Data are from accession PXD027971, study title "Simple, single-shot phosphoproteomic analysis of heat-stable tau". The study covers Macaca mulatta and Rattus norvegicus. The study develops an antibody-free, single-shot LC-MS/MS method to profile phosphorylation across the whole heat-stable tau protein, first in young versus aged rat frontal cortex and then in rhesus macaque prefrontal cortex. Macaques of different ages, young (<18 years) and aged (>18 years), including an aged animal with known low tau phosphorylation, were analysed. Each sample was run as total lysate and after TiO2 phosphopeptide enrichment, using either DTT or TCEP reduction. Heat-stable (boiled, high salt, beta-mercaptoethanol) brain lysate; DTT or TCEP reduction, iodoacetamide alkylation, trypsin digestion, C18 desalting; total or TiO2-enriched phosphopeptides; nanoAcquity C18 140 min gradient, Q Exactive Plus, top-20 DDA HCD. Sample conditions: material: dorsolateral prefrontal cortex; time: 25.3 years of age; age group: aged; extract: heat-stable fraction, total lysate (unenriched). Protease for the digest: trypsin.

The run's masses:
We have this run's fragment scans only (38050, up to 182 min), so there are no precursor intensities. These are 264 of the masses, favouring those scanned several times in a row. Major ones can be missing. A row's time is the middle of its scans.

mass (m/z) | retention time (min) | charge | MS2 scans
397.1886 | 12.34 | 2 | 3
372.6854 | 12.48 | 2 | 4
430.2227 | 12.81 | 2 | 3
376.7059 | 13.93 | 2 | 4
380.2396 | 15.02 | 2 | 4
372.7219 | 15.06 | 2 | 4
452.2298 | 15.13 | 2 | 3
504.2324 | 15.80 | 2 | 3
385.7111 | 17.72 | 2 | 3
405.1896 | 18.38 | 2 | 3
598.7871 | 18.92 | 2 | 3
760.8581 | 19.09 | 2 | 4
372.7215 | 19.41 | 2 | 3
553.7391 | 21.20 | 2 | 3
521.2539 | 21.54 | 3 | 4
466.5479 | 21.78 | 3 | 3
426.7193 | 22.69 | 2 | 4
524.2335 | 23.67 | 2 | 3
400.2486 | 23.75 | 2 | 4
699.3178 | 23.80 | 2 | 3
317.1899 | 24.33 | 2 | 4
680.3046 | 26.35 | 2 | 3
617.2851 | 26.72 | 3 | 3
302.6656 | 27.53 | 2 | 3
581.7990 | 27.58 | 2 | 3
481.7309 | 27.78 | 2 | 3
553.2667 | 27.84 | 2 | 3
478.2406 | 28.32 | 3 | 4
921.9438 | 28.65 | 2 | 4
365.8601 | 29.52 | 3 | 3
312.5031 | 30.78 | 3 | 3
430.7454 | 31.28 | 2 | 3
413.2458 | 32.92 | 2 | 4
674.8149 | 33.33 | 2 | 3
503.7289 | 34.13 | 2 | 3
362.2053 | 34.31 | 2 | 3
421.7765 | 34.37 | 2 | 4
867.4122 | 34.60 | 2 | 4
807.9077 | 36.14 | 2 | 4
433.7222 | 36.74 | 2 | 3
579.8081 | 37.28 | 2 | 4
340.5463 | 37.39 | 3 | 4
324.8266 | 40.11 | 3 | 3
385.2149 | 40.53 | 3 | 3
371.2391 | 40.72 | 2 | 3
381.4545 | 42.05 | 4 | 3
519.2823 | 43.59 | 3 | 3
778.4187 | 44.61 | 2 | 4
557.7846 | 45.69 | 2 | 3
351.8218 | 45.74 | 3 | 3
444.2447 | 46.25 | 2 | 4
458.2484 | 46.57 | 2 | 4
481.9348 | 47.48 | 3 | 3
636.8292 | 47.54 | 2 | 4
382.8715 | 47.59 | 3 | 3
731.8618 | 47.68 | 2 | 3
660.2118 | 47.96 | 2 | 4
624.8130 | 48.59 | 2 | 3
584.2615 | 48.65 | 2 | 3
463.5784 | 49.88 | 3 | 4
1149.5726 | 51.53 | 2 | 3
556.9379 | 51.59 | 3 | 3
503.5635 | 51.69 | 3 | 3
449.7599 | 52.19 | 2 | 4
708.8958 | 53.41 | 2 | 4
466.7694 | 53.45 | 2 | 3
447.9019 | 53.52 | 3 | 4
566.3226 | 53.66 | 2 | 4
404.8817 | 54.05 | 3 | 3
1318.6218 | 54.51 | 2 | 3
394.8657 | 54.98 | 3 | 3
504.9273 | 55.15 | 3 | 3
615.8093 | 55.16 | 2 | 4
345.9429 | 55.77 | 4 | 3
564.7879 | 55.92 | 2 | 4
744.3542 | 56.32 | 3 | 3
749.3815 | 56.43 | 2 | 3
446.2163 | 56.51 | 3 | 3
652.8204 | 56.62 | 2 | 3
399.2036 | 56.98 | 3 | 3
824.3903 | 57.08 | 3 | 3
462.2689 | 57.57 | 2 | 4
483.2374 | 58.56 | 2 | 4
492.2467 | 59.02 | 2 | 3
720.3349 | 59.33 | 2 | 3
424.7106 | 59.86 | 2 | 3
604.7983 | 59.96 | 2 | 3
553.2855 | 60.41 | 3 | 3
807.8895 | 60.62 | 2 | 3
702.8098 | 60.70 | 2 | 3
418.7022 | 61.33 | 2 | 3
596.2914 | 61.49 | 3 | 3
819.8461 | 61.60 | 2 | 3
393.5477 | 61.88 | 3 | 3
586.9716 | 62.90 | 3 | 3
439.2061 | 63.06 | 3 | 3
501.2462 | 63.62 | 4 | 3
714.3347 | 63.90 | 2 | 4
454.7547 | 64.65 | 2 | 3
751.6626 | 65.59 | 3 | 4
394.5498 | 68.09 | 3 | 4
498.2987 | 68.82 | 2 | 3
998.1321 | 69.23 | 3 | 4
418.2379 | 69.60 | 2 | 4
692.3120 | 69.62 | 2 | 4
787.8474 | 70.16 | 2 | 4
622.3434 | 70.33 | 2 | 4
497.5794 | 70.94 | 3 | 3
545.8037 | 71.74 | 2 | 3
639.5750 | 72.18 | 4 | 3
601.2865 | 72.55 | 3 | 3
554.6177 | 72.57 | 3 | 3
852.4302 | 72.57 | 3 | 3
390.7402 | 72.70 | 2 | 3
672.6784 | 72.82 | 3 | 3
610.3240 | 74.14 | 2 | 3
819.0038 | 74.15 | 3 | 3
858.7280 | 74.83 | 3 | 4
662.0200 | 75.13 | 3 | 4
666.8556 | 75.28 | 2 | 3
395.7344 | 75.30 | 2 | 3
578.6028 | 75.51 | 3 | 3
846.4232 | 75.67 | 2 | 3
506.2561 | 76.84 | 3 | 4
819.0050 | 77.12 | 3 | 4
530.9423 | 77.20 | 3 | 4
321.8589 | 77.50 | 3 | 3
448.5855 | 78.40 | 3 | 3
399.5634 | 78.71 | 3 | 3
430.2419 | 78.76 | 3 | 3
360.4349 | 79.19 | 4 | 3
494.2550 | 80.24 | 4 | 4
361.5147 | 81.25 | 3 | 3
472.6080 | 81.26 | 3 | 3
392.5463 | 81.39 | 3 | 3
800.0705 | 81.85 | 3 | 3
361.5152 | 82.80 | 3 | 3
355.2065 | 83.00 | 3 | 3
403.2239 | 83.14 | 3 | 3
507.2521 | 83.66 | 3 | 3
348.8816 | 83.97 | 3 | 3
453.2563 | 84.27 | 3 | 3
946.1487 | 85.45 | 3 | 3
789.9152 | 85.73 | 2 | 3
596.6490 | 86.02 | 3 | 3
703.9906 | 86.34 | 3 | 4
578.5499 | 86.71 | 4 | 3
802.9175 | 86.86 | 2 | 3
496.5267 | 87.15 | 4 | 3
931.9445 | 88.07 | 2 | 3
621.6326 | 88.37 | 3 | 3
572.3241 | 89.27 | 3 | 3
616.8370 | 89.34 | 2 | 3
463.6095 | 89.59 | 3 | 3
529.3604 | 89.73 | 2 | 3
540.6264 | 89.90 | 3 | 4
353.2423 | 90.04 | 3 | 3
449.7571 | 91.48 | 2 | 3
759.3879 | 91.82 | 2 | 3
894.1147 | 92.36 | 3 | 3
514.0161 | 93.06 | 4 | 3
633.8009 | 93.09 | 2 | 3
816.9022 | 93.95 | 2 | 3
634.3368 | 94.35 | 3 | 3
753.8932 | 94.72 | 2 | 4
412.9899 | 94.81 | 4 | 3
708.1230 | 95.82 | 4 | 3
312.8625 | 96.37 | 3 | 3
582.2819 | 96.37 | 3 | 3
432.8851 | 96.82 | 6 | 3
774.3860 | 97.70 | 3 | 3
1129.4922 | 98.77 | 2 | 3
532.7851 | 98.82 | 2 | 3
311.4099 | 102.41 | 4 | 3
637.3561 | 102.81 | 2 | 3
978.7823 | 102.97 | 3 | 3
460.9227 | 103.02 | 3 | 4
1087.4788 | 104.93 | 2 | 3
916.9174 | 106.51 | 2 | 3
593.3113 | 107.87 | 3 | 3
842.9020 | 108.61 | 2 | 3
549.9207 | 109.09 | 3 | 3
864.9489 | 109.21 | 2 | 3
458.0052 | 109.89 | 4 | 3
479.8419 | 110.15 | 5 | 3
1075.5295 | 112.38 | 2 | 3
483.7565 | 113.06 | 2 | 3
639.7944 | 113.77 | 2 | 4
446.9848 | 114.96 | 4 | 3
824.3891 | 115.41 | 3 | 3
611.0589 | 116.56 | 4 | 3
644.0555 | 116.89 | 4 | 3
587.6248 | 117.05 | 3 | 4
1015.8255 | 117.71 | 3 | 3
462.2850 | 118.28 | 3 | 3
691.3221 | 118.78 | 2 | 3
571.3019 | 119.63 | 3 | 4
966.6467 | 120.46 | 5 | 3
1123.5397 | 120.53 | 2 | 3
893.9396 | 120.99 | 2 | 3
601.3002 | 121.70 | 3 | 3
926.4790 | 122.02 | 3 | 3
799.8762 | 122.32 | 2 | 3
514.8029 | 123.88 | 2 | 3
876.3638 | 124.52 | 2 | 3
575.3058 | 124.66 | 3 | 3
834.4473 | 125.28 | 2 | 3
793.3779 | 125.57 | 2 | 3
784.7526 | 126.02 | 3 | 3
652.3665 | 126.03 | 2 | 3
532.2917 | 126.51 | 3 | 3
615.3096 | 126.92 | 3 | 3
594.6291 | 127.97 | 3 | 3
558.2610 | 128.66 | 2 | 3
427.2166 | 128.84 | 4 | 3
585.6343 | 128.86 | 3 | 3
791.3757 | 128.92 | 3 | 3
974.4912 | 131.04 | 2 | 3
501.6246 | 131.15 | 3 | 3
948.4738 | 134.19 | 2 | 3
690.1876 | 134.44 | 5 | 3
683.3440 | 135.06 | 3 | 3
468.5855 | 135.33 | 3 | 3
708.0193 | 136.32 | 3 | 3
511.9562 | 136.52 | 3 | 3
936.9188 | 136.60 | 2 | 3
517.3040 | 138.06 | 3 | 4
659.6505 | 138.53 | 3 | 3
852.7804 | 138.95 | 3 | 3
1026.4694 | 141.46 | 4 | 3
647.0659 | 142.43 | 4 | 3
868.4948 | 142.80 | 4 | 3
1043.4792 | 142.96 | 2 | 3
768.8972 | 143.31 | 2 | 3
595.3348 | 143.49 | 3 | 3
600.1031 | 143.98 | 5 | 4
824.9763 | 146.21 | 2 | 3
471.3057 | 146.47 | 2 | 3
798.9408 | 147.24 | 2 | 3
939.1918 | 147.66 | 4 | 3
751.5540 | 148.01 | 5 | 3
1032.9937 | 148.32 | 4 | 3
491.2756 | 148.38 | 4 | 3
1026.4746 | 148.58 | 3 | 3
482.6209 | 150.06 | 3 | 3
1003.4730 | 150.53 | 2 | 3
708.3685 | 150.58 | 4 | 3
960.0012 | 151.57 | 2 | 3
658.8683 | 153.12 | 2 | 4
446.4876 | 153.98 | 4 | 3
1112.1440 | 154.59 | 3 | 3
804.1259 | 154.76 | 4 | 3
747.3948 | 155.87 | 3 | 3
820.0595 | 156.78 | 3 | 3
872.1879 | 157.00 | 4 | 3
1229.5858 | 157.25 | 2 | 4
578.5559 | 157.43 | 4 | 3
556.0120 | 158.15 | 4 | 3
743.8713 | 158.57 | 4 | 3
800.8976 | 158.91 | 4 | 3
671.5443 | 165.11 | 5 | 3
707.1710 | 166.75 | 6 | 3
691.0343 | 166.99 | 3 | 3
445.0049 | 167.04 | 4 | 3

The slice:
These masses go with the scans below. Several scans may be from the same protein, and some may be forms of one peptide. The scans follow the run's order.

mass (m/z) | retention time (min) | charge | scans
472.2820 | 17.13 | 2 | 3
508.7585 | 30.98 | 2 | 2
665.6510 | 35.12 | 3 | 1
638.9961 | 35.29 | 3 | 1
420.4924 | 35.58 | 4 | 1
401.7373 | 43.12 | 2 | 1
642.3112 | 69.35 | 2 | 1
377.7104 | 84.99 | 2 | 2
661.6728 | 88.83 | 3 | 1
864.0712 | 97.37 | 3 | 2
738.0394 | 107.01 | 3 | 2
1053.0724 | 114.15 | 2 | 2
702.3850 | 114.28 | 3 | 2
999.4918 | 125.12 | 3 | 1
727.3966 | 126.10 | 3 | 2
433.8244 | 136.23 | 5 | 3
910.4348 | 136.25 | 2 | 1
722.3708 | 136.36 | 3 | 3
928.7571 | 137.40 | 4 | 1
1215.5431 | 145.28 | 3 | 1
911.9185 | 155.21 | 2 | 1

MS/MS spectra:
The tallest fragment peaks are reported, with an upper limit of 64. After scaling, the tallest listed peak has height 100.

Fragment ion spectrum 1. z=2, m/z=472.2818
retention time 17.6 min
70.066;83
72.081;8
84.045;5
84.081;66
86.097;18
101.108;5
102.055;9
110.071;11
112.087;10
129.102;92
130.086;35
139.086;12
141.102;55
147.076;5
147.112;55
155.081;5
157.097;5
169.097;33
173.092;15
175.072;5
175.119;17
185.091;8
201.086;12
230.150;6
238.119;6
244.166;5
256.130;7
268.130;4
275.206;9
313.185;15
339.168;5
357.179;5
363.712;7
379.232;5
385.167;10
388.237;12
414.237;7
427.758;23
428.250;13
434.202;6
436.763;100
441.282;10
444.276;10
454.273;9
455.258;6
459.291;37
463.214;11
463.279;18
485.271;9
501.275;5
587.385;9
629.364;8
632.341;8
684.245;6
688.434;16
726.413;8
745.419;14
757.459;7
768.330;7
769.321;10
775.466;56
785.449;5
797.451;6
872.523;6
Peaks accounted for:
147.11,y1
275.21,y2
459.29,y4
230.15,y4++
587.39,y5
688.43,y6
775.47,y7
388.24,y7++
872.52,y8
436.76,y8++
169.10,b2
256.13,b3
357.18,b4
485.27,b5
797.45,b8
129.10,y1-H2O
130.09,y1-NH3
441.28,y4-H2O
757.46,y7-H2O
379.23,y7-H2O++
427.76,y8-H2O++
428.25,y8-NH3++
238.12,b3-H2O
339.17,b4-H2O
141.10,a2
463.28,p-H2O++
157.10,PS-CO internal
185.09,PS internal
313.19,KPS internal
414.24,PSTK internal
70.07,imm P
84.08,imm K-NH3
101.11,imm K
Proposed peptide: APSTKPSKK
Certainty: secure
From: BM88 antigen (EGK_05829, A0A8J8Y4J7)

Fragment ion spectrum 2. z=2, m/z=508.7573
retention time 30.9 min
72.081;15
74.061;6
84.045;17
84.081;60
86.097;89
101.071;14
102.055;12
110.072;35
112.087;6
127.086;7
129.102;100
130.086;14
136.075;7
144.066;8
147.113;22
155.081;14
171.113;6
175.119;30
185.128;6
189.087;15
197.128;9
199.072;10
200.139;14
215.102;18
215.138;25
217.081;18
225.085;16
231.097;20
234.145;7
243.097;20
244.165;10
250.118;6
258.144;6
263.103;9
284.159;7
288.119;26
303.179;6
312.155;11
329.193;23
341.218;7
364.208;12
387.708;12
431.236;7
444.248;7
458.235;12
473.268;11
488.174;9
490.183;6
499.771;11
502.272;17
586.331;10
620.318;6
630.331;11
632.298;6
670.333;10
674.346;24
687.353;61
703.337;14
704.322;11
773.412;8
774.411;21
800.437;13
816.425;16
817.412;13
Peaks accounted for:
175.12,y1
303.18,y2
431.24,y3
502.27,y4
630.33,y5
687.35,y6
800.44,y7
217.08,b2
670.33,y6-NH3
199.07,b2-H2O
312.16,b3-H2O
189.09,a2
74.06,imm T
84.05,imm Q-NH3
86.10,imm L/I
101.07,imm Q
112.09,imm R-NH3
Proposed peptide: DTLGQAQQR
Certainty: secure
From: Calcium-binding and coiled-coil domain-containing protein 1 (EGK_03719, G7N756)

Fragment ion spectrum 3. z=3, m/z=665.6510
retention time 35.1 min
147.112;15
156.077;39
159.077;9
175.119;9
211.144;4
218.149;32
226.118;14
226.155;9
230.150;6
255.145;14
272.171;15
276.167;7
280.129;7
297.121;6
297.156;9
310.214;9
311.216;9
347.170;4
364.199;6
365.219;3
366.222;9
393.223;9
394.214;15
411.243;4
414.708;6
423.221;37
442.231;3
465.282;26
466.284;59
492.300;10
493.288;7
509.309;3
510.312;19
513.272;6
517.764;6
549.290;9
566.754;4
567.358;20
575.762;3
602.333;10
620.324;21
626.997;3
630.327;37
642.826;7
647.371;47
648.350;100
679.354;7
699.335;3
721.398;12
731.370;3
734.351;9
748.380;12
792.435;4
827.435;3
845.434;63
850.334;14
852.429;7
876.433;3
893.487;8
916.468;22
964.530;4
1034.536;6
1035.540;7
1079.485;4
Peaks accounted for:
147.11,y1
218.15,y2
549.29,y5
620.32,y6
748.38,y7
845.43,y8
423.22,y8++
916.47,y9
679.35,y13++
159.08,b2
850.33,b8
1079.49,b10
575.76,b11++
827.44,y8-H2O
414.71,y8-NH3++
566.75,b11-H2O++
442.23,KPDT internal
Proposed peptide: SASS(+79.97)PKPDTKAPQATTEAK
Certainty: favoured
Other candidates: SAS(+79.97)SPKPDTKAPQATTEAK, outside chance
The peaks do not settle the modification site.
From: BM88 antigen (EGK_05829, A0A8J8Y4J7)
Likely also present: GAPAAATAPAPTAHK, 2+, precursor 666.36. Ions: b3 226.12, b4 297.16, y7 721.40, y8 792.44, y9 893.49

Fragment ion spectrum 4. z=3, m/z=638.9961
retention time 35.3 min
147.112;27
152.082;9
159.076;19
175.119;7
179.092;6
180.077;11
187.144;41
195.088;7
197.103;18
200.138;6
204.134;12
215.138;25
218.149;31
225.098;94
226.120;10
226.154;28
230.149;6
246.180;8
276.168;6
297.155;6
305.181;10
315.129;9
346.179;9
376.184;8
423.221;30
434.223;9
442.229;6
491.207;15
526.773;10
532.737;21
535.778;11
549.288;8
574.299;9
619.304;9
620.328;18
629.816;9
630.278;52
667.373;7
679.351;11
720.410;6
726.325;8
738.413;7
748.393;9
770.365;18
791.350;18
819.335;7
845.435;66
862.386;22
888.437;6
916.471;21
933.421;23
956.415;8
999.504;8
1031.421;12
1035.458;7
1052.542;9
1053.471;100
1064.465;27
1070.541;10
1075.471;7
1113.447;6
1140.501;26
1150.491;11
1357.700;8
Peaks accounted for:
147.11,y1
218.15,y2
549.29,y5
620.33,y6
845.44,y8
423.22,y8++
916.47,y9
1357.70,y13
679.35,y13++
159.08,b2
770.37,b8
999.50,b10
1070.54,b11
535.78,b11++
200.14,y2-H2O
315.13,b4-H2O
1052.54,b11-H2O
526.77,b11-H2O++
297.16,APQ internal
442.23,KPDT internal
667.37,PKPDTK internal
Proposed peptide: SASSPKPDTKAPQATTEAK
Certainty: secure
From: BM88 antigen (EGK_05829, A0A8J8Y4J7)
Likely also present: HSPTEYEESAK, 2+, precursor 639.29. Ions: b2 225.10, y3 305.18, y4 434.22, y6 726.33, y8 956.42, y9 1053.47, y10 1140.50

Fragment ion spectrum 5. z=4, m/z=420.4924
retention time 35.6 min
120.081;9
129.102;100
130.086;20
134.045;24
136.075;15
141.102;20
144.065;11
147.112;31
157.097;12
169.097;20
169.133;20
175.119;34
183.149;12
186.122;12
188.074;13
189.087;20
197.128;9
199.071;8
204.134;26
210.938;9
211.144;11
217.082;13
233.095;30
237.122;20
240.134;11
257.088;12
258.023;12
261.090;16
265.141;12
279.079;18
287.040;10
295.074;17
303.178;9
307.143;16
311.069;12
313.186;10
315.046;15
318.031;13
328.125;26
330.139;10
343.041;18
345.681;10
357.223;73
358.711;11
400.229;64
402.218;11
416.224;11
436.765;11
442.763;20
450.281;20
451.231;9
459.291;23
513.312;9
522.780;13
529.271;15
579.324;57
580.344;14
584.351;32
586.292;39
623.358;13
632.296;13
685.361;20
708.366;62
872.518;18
Relative to scan 1, this peptide measures about 735.39 Da heavier. The peaks in common include that scan's y1, y4, y8 and y8++.
Peaks accounted for:
147.11,y1
459.29,y4
872.52,y8
436.77,y8++
197.13,b2
129.10,y1-H2O
130.09,y1-NH3
169.13,a2
Proposed peptide: VPPAADGKAPSTKPSKK
Certainty: probable
From: BM88 antigen (EGK_05829, A0A8J8Y4J7)

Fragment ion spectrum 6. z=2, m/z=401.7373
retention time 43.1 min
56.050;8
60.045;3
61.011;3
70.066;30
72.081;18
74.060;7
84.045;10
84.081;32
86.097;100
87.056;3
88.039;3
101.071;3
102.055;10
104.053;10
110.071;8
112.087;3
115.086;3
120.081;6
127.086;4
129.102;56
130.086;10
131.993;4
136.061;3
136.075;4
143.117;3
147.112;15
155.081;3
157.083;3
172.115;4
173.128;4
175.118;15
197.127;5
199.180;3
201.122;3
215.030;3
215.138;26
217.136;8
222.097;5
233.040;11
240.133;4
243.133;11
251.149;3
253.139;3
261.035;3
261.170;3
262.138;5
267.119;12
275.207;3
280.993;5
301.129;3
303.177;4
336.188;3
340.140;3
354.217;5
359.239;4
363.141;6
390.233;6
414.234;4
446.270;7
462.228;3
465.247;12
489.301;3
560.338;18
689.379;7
Peaks accounted for:
147.11,y1
275.21,y2
390.23,y3
489.30,y4
560.34,y5
689.38,y6
243.13,b2
129.10,y1-H2O
130.09,y1-NH3
336.19,y6-H2O++
215.14,a2
414.23,AVDK internal
72.08,imm V
84.05,imm E-H2O
84.08,imm K-NH3
86.10,imm L/I
88.04,imm D
102.06,imm E
Proposed peptide: LEAVDKK
Certainty: secure
From: L3MBTL histone methyl-lysine binding protein 3 (L3MBTL3, H9ZEE6)

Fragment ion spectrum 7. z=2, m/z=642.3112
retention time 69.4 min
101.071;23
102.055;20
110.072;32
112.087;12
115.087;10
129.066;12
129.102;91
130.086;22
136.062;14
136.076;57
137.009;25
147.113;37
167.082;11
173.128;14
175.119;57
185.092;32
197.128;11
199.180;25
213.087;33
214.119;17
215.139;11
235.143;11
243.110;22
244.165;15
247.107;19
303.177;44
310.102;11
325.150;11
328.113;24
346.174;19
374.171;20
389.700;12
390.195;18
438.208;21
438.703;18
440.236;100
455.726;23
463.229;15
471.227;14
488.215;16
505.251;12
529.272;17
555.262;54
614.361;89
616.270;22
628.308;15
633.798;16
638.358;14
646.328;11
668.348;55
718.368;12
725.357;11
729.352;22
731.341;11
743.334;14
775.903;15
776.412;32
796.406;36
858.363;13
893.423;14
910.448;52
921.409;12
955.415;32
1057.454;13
Peaks accounted for:
175.12,y1
303.18,y3
440.24,y4
555.26,y5
668.35,y6
796.41,y7
910.45,y8
455.73,y8++
374.17,b3
488.22,b4
616.27,b5
729.35,b6
389.70,y7-H2O++
390.20,y7-NH3++
893.42,y8-NH3
247.11,a2
346.17,a3
633.80,p-NH3++
129.07,GA internal
214.12,VN internal
243.11,NQ internal
101.07,imm Q
110.07,imm H
112.09,imm R-NH3
136.08,imm Y
Proposed peptide: (-17.03)-QYVNQLDHGAR
Certainty: secure
From: Dystrobrevin alpha (DTNA, F7ELA6)

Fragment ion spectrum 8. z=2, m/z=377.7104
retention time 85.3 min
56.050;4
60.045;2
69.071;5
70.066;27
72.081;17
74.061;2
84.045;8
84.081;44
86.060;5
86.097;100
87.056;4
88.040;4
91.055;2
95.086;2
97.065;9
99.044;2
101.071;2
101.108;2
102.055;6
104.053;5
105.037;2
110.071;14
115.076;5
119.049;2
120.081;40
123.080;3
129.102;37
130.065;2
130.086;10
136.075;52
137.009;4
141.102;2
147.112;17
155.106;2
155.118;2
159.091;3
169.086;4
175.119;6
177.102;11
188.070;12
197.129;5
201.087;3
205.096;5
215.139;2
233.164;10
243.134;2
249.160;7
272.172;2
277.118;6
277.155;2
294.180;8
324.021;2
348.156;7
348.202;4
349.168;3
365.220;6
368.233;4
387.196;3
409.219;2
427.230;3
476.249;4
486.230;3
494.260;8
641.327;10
Peaks accounted for: none
Proposed peptide: not identified

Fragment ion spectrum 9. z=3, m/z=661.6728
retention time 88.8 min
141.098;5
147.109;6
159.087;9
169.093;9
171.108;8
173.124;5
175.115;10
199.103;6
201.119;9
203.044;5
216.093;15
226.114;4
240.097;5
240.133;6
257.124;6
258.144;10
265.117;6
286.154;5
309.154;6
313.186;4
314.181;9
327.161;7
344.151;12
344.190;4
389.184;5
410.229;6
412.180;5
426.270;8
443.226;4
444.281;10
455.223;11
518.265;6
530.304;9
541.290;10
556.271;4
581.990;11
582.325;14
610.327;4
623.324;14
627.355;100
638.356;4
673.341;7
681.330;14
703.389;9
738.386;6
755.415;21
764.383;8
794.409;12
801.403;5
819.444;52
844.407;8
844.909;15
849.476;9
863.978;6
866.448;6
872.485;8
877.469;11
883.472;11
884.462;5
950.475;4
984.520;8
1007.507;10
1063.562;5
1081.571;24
Peaks accounted for:
530.30,y5
627.36,y6
314.18,y6++
755.42,y7
883.47,y8
984.52,y9
1081.57,y10
541.29,y10++
884.46,y16++
344.15,b3
443.23,b4
610.33,y6-NH3
738.39,y7-NH3
866.45,y8-NH3
1063.56,y10-H2O
455.22,PTQQ internal
Proposed peptide: SQQVTAWTPTQQPGGQLR
Certainty: secure
From: WAS/WASL interacting protein family member 3 (WIPF3, A0A1D5RB54)

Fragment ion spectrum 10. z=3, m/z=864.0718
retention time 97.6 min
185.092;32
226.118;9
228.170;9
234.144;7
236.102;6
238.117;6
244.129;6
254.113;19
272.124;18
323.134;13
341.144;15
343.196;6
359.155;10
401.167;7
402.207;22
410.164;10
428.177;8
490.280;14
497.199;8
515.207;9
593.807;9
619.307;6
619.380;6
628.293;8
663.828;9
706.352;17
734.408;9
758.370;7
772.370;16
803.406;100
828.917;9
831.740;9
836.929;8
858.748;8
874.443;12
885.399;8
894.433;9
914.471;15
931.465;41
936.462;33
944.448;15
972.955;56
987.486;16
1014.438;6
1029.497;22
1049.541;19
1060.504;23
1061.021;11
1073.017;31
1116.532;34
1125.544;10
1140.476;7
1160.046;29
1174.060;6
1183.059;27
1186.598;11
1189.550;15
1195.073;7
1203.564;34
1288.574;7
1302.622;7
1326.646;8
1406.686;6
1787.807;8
Peaks accounted for:
490.28,y4
706.35,y6
803.41,y7
402.21,y7++
874.44,y8
931.47,y9
1060.50,y10
1189.55,y11
1302.62,y12
944.45,y17++
972.96,y18++
1029.50,y19++
1073.02,y20++
1116.53,y21++
1160.05,y22++
1203.56,y23++
185.09,b2
272.12,b3
359.16,b4
1288.57,b13
1787.81,b18
254.11,b3-H2O
341.14,b4-H2O
428.18,b5-H2O
515.21,b6-H2O
628.29,b7-H2O
885.40,b18-H2O++
244.13,a3
226.12,GAP internal
Proposed peptide: SPSSSSIGGQRDELEEGAPSEAMLR
Certainty: secure
From: Neuroendocrine convertase 1 (EGK_16709, G7MVG7)

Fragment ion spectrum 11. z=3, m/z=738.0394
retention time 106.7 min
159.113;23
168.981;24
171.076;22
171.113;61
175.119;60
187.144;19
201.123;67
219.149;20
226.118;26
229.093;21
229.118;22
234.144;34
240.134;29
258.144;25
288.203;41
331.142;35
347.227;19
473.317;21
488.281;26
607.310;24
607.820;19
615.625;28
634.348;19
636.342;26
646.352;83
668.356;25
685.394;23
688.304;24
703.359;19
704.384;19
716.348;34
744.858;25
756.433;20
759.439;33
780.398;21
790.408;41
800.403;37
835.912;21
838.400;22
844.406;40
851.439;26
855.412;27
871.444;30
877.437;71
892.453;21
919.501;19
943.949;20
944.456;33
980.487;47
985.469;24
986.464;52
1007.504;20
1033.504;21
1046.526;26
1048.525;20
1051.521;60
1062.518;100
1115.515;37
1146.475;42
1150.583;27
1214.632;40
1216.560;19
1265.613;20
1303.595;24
Peaks accounted for:
175.12,y1
473.32,y4
790.41,y7
877.44,y8
1062.52,y10
1007.50,y19++
780.40,b7
851.44,b8
980.49,b9
1051.52,b10
1150.58,b11
1033.50,b10-H2O
171.11,a2
Proposed peptide: TPGPWLQAEAVGQSSDDIKGR
Certainty: secure
From: WAS/WASL interacting protein family member 3 (WIPF3, A0A1D5RB54)

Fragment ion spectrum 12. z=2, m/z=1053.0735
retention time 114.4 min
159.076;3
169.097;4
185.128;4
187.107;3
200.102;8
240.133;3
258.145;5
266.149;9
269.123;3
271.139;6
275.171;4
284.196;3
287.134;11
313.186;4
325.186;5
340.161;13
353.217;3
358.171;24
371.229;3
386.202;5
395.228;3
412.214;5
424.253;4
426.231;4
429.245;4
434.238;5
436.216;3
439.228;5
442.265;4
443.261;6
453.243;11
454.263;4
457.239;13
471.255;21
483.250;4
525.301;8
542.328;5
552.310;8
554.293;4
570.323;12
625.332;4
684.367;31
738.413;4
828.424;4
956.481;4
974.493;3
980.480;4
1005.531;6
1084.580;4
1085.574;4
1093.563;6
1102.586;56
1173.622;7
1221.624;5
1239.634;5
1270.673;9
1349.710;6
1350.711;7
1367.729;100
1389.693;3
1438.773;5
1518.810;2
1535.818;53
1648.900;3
Peaks accounted for:
275.17,y2
1005.53,y9
1102.59,y10
1173.62,y11
1270.67,y12
1367.73,y13
684.37,y13++
1438.77,y14
1535.82,y15
1648.90,y16
187.11,b2
258.15,b3
386.20,b4
457.24,b5
570.32,b6
738.41,b8
371.23,y3-NH3
1084.58,y10-H2O
1349.71,y13-H2O
1350.71,y13-NH3
169.10,b2-H2O
240.13,b3-H2O
439.23,b5-H2O
552.31,b6-H2O
429.25,a5
542.33,a6
159.08,SA internal
185.13,AL internal
200.10,AQ internal
266.15,PAP internal
269.12,SAQ-H2O internal
271.14,AQA internal
287.13,SAQ internal
313.19,QAL internal
353.22,ALPA internal
358.17,SAQA internal
434.24,PAPPA internal
1085.57,y10-H2O isotope
Proposed peptide: VSAQALPAPPAPPGSQTFLQK
Certainty: secure
From: WAS/WASL interacting protein family member 3 (WIPF3, A0A1D5RB54)

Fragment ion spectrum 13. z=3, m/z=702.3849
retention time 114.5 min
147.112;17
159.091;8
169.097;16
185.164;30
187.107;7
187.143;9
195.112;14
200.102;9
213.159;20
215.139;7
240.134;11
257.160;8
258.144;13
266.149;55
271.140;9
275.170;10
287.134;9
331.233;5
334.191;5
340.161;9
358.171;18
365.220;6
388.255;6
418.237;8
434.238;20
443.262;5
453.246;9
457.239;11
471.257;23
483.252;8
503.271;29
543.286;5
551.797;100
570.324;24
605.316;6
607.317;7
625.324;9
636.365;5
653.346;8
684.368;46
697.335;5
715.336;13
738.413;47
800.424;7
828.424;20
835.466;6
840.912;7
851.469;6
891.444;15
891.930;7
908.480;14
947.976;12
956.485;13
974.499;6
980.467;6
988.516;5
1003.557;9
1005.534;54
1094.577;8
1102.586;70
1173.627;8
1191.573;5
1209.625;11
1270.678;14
Same neutral mass as scan 12, in a different charge state and at about the same time. Recurring here: scan 12's b6, b8, y2, y9, y10, y11, y12 and y13++.
Peaks accounted for:
147.11,y1
275.17,y2
388.26,y3
636.37,y5
851.47,y7
908.48,y8
1005.53,y9
503.27,y9++
1102.59,y10
551.80,y10++
1173.63,y11
1270.68,y12
684.37,y13++
187.11,b2
258.14,b3
457.24,b5
570.32,b6
738.41,b8
835.47,b9
1003.56,b11
257.16,y2-H2O
988.52,y9-NH3
543.29,y10-NH3++
169.10,b2-H2O
240.13,b3-H2O
195.11,PP internal
200.10,AQ internal
266.15,PAP internal
271.14,AQA internal
287.13,SAQ internal
358.17,SAQA internal
434.24,PAPPA internal
Proposed peptide: VSAQALPAPPAPPGSQTFLQK
Certainty: secure
From: WAS/WASL interacting protein family member 3 (WIPF3, A0A1D5RB54)

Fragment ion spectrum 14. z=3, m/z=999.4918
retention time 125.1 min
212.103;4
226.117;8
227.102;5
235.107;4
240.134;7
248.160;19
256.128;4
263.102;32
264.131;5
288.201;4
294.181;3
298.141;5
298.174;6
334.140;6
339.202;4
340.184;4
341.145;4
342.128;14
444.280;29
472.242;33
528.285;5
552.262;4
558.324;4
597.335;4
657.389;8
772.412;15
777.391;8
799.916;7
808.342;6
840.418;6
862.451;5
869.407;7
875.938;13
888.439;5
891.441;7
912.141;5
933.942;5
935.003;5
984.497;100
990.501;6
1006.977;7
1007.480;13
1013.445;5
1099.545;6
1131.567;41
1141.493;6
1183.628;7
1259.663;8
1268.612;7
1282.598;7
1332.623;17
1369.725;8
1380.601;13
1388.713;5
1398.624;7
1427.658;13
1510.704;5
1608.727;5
Peaks accounted for:
248.16,y2
444.28,y4
558.32,y5
657.39,y6
772.41,y7
984.50,y9
1131.57,y10
1259.66,y11
1388.71,y12
799.92,y14++
888.44,y23+++
263.10,b2
334.14,b3
1141.49,b10
1398.62,b12
1608.73,b14
869.41,b15++
1006.98,b17++
1380.60,b12-H2O
235.11,a2
212.10,NP internal
227.10,PE internal
298.14,APE internal
298.17,PVT internal
340.18,EPL internal
342.13,PED internal
1007.48,b17++ isotope
Proposed peptide: FDAPEDSHLEKEPLEKFPDDVNPVTK
Certainty: secure
From: Succinate dehydrogenase assembly factor 4, mitochondrial (SDHAF4, F7F317)

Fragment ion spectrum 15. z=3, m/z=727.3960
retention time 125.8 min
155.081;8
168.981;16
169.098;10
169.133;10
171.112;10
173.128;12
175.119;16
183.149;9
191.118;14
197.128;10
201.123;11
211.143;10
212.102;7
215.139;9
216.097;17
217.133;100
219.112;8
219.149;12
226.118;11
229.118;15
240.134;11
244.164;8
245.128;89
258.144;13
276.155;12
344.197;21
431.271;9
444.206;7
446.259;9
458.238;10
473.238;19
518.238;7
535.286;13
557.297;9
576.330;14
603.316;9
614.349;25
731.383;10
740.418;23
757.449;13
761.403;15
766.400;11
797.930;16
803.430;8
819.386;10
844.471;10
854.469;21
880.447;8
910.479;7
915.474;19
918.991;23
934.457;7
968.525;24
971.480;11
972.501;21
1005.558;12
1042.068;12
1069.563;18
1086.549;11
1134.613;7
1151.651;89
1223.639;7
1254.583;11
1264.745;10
Peaks accounted for:
276.16,y2
446.26,y4
614.35,y6
1151.65,y11
576.33,y11++
1264.75,y12
740.42,y14++
797.93,y15++
854.47,y16++
918.99,y17++
968.53,y18++
1042.07,y19++
245.13,b2
344.20,b3
473.24,b4
258.14,y2-H2O
1134.61,y11-NH3
910.48,y17-NH3++
217.13,a2
169.10,PA internal
169.13,VP-CO internal
171.11,GL internal
183.15,LP-CO internal
197.13,VP internal
201.12,VE-CO internal
211.14,LP internal
216.10,TN internal
226.12,PAG internal
229.12,VE internal
444.21,LDTN internal
Proposed peptide: PFVELDTNLPANRVPAGLEK
Certainty: secure
From: D-dopachrome decarboxylase (DDT, A0A5F8ALG2)

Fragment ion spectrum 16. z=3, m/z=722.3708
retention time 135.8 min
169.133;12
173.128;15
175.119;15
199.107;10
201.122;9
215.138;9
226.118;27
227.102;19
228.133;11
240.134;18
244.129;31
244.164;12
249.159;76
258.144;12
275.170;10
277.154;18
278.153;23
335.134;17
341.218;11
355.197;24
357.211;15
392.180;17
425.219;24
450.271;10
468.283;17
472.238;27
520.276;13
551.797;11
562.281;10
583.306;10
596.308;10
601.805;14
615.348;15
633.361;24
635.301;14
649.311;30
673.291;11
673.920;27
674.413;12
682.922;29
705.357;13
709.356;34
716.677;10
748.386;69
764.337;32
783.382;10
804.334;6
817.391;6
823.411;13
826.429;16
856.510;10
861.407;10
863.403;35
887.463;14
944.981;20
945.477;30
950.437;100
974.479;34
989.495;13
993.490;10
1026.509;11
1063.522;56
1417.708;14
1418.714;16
Peaks accounted for:
278.15,y2
425.22,y3
562.28,y4
649.31,y5
764.34,y6
863.40,y7
950.44,y8
1063.52,y9
596.31,y10++
1417.71,y12
709.36,y12++
823.41,y14++
887.46,y15++
944.98,y16++
1026.51,y17++
277.15,b2
392.18,b3
520.28,b4
633.36,b5
748.39,b6
974.48,b8
551.80,b9++
615.35,b5-H2O
249.16,a2
173.13,LS-CO internal
199.11,PE-CO internal
201.12,LS internal
227.10,PE internal
240.13,EK-H2O internal
244.13,DK internal
258.14,EK internal
355.20,PEK internal
357.21,DKI internal
468.28,PEKL internal
472.24,DKID internal
945.48,y16++ isotope
1418.71,y12 isotope
Proposed peptide: LYDKIDPEKLSVDSHFMK
Certainty: secure
From: Acyl carrier protein (EGK_12602, G7NQ15)

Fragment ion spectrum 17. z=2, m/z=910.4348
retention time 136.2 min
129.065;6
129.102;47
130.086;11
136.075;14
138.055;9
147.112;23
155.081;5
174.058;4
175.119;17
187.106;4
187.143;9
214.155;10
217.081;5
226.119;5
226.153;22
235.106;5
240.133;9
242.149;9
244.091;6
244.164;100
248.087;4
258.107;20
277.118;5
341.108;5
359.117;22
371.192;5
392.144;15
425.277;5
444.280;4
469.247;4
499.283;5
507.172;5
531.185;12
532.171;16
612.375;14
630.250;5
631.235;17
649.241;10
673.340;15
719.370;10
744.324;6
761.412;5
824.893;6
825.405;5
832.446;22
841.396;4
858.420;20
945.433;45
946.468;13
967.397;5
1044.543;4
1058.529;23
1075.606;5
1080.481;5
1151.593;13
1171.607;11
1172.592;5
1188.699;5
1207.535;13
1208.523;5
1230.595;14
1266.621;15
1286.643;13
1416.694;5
Peaks accounted for:
147.11,y1
469.25,y4
673.34,y6
858.42,y8
1058.53,y10
1171.61,y11
1286.64,y12
258.11,b3
649.24,b6
129.10,y1-H2O
130.09,y1-NH3
841.40,y8-NH3
631.24,b6-H2O
744.32,b7-H2O
392.14,DFE internal
507.17,DFED internal
Proposed peptide: AADFEDLLSGQGFNAHK
Certainty: secure
From: Auxilin (DNAJC6, A0A5F7ZAU4)

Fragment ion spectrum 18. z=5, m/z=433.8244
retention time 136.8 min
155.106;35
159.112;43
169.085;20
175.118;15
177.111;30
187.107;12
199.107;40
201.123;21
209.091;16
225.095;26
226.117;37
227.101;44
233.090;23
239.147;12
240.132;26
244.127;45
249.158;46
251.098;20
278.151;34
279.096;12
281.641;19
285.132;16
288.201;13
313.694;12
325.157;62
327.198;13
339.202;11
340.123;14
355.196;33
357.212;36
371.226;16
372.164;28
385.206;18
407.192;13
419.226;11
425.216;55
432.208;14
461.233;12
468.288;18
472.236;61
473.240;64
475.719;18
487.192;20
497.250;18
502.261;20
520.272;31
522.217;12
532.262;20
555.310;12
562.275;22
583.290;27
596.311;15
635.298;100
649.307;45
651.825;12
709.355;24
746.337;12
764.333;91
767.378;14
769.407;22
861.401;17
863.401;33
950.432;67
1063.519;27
Same neutral mass as scan 16, in a different charge state. The peaks in common include scan 16's y4, y5, y6, y7, y8, y9, y10++ and y12++.
Peaks accounted for:
278.15,y2
425.22,y3
562.28,y4
281.64,y4++
649.31,y5
325.16,y5++
764.33,y6
863.40,y7
432.21,y7++
950.43,y8
475.72,y8++
1063.52,y9
532.26,y9++
596.31,y10++
709.36,y12++
473.24,y12+++
520.27,b4
651.83,y11-H2O++
502.26,b4-H2O
249.16,a2
159.11,SV-CO internal
187.11,SV internal
199.11,PE-CO internal
201.12,LS internal
209.09,PE-H2O internal
225.10,SH internal
227.10,PE internal
244.13,DK internal
279.10,YD internal
285.13,HF internal
340.12,DSH internal
355.20,PEK internal
357.21,DKI internal
371.23,EKL internal
372.16,SHF internal
407.19,YDK internal
472.24,DKID internal
487.19,DSHF internal
555.31,PEKLS internal
Proposed peptide: LYDKIDPEKLSVDSHFMK
Certainty: secure
From: Acyl carrier protein (EGK_12602, G7NQ15)

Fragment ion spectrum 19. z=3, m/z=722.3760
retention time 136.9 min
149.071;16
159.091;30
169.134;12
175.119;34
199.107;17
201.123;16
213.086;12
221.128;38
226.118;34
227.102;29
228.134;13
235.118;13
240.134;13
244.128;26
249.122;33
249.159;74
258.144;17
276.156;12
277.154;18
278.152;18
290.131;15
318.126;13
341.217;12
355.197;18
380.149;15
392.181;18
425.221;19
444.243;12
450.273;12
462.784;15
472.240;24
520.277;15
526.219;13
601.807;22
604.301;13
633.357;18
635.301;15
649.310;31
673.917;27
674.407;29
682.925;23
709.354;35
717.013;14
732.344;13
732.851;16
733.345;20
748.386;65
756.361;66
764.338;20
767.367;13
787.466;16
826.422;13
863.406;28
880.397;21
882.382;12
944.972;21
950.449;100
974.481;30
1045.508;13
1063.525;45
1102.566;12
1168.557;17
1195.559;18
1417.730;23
The same precursor as scan 16. Recurring here: scan 16's y3, y5, y6, y7, y8, y9, y12++ and y16++.
Peaks accounted for:
278.15,y2
425.22,y3
649.31,y5
764.34,y6
863.41,y7
950.45,y8
1063.53,y9
709.35,y12++
944.97,y16++
277.15,b2
392.18,b3
520.28,b4
633.36,b5
748.39,b6
974.48,b8
1102.57,b9
1045.51,y9-H2O
249.16,a2
199.11,PE-CO internal
201.12,LS internal
213.09,DP internal
227.10,PE internal
240.13,EK-H2O internal
244.13,DK internal
258.14,EK internal
355.20,PEK internal
472.24,DKID internal
Proposed peptide: LYDKIDPEKLSVDSHFMK
Certainty: probable
From: Acyl carrier protein (EGK_12602, G7NQ15)

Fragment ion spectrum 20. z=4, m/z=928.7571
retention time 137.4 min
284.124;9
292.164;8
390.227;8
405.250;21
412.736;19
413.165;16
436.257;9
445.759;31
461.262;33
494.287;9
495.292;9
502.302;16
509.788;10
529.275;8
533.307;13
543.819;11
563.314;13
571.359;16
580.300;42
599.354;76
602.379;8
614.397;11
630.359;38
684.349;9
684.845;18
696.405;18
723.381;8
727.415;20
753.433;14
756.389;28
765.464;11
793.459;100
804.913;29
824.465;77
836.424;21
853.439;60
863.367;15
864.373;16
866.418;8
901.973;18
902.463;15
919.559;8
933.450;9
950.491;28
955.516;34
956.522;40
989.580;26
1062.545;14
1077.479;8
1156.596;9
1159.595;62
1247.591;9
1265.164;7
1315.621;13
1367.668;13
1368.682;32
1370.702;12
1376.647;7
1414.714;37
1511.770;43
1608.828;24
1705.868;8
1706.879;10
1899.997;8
Peaks accounted for:
563.31,y5
866.42,y8
1062.55,y10
1159.60,y11
580.30,y11++
1414.71,y14
1511.77,y15
756.39,y15++
1608.83,y16
804.91,y16++
1705.87,y17
853.44,y17++
901.97,y18++
1900.00,y19
950.49,y19++
1265.16,y26++
989.58,b10
292.16,PPP internal
405.25,PPPL internal
436.26,PPLGA internal
502.30,PPPPL internal
533.31,PPPLGA internal
599.35,PPPPPL internal
1706.88,y17 isotope
Proposed peptide: PVPPPPPPPLPPPPPPLGAPPPPPPSAPPVSTDTSSLR
Certainty: probable
From: WAS/WASL interacting protein family member 3 (WIPF3, A0A1D5RB54)

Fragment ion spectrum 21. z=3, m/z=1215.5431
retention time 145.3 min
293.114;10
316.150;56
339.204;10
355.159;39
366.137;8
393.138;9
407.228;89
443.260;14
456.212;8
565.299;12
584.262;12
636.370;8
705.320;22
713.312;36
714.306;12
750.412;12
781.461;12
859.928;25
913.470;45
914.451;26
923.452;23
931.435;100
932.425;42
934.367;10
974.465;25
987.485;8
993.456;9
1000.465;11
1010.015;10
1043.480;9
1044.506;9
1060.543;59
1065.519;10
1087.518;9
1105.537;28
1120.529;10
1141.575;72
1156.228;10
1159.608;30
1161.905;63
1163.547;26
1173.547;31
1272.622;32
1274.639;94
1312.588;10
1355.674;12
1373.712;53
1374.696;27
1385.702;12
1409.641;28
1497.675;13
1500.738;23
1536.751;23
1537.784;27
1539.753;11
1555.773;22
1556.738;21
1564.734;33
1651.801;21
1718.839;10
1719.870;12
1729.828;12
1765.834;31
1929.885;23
Peaks accounted for:
407.23,y3
636.37,y5
750.41,y6
913.47,y7
1060.54,y8
1159.61,y9
1274.64,y10
1373.71,y11
1536.75,y12
1651.80,y13
1765.83,y14
781.46,b7
1355.67,b12
339.20,b3-NH3
1537.78,b14-H3PO4
393.14,NDY internal
Proposed peptide: LNKPSQLKDSEDS(+79.97)LY(+79.97)NDYVDVFYNTKPYK at M+1
Certainty: uncertain
Other candidates: LNKPSQLKDS(+79.97)EDS(+79.97)LYNDYVDVFYNTKPYK at M+1, outside chance; LNKPSQLKDSEDS(+79.97)LY(+79.97)N(+0.98)DYVDVFYNTKPYK, outside chance; LNKPS(+79.97)QLKDS(+79.97)EDSLYNDYVDVFYNTKPYK at M+1, outside chance
From: Neuroendocrine convertase 1 (EGK_16709, G7MVG7), if the peptide is right

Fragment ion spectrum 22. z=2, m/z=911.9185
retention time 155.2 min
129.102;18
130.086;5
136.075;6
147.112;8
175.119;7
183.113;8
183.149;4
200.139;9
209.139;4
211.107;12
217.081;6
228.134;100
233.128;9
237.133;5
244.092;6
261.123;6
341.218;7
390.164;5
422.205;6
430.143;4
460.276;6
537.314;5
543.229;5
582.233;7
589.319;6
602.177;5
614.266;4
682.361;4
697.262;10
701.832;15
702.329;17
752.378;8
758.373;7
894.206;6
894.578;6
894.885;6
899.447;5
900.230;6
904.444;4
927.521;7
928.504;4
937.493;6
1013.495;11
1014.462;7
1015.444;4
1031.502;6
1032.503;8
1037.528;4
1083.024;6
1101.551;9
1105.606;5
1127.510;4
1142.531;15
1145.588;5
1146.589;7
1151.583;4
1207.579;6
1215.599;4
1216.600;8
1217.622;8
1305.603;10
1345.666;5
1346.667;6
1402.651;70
Peaks accounted for:
147.11,y1
460.28,y4
589.32,y5
752.38,y6
899.45,y7
1013.50,y8
1142.53,y9
228.13,b2
341.22,b3
129.10,y1-H2O
130.09,y1-NH3
211.11,b2-NH3
200.14,a2
136.08,imm Y
Proposed peptide: LNIPY(+79.97)ENFYEALEK
Certainty: secure
From: Neuroendocrine convertase 1 (EGK_16709, G7MVG7)

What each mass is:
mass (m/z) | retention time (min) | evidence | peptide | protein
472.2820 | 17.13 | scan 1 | APSTKPSKK | BM88 antigen (A0A8J8Y4J7)
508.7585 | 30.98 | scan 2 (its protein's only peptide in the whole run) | DTLGQAQQR | Calcium-binding and coiled-coil domain-containing protein 1 (G7N756) (rests on one peptide)
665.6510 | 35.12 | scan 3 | SASS(+79.97)PKPDTKAPQATTEAK (site uncertain) | BM88 antigen (A0A8J8Y4J7)
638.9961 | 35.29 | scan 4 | SASSPKPDTKAPQATTEAK | BM88 antigen (A0A8J8Y4J7)
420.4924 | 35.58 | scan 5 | VPPAADGKAPSTKPSKK | BM88 antigen (A0A8J8Y4J7)
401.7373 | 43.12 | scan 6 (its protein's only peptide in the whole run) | LEAVDKK | L3MBTL3 (rests on one peptide)
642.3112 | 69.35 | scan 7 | (-17.03)-QYVNQLDHGAR | DTNA
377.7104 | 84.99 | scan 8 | not assigned | -
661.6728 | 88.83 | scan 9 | SQQVTAWTPTQQPGGQLR | WIPF3
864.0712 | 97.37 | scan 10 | SPSSSSIGGQRDELEEGAPSEAMLR | Neuroendocrine convertase 1 (G7MVG7)
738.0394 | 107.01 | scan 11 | TPGPWLQAEAVGQSSDDIKGR | WIPF3
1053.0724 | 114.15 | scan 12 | VSAQALPAPPAPPGSQTFLQK | WIPF3
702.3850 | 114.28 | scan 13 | VSAQALPAPPAPPGSQTFLQK | WIPF3
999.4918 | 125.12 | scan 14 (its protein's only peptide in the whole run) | FDAPEDSHLEKEPLEKFPDDVNPVTK | SDHAF4 (rests on one peptide)
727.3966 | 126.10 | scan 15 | PFVELDTNLPANRVPAGLEK | DDT
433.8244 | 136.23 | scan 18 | LYDKIDPEKLSVDSHFMK | Acyl carrier protein (G7NQ15)
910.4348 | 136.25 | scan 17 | AADFEDLLSGQGFNAHK | DNAJC6
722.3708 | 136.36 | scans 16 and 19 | LYDKIDPEKLSVDSHFMK | Acyl carrier protein (G7NQ15)
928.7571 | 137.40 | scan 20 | PVPPPPPPPLPPPPPPLGAPPPPPPSAPPVSTDTSSLR | WIPF3
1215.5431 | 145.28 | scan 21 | LNKPSQLKDSEDS(+79.97)LY(+79.97)NDYVDVFYNTKPYK at M+1 (only a guess) | Neuroendocrine convertase 1 (G7MVG7), if the peptide is right
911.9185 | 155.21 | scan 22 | LNIPY(+79.97)ENFYEALEK | Neuroendocrine convertase 1 (G7MVG7)

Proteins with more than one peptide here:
- Scans 1, 3, 4 and 5: 3 peptides of BM88 antigen (EGK_05829, A0A8J8Y4J7). These scans cover residues 7-42 of its 152 residues.
- Scans 9, 11, 12, 13 and 20: 4 peptides of WAS/WASL interacting protein family member 3 (WIPF3, A0A1D5RB54). These scans cover residues 2-39, 340-360, 392-409 and 453-473 of its 483 residues.
- Scans 10 and 22: 2 peptides of Neuroendocrine convertase 1 (EGK_16709, G7MVG7). These scans cover residues 645-669 and 693-706 of its 753 residues. Scan 21 may belong here too.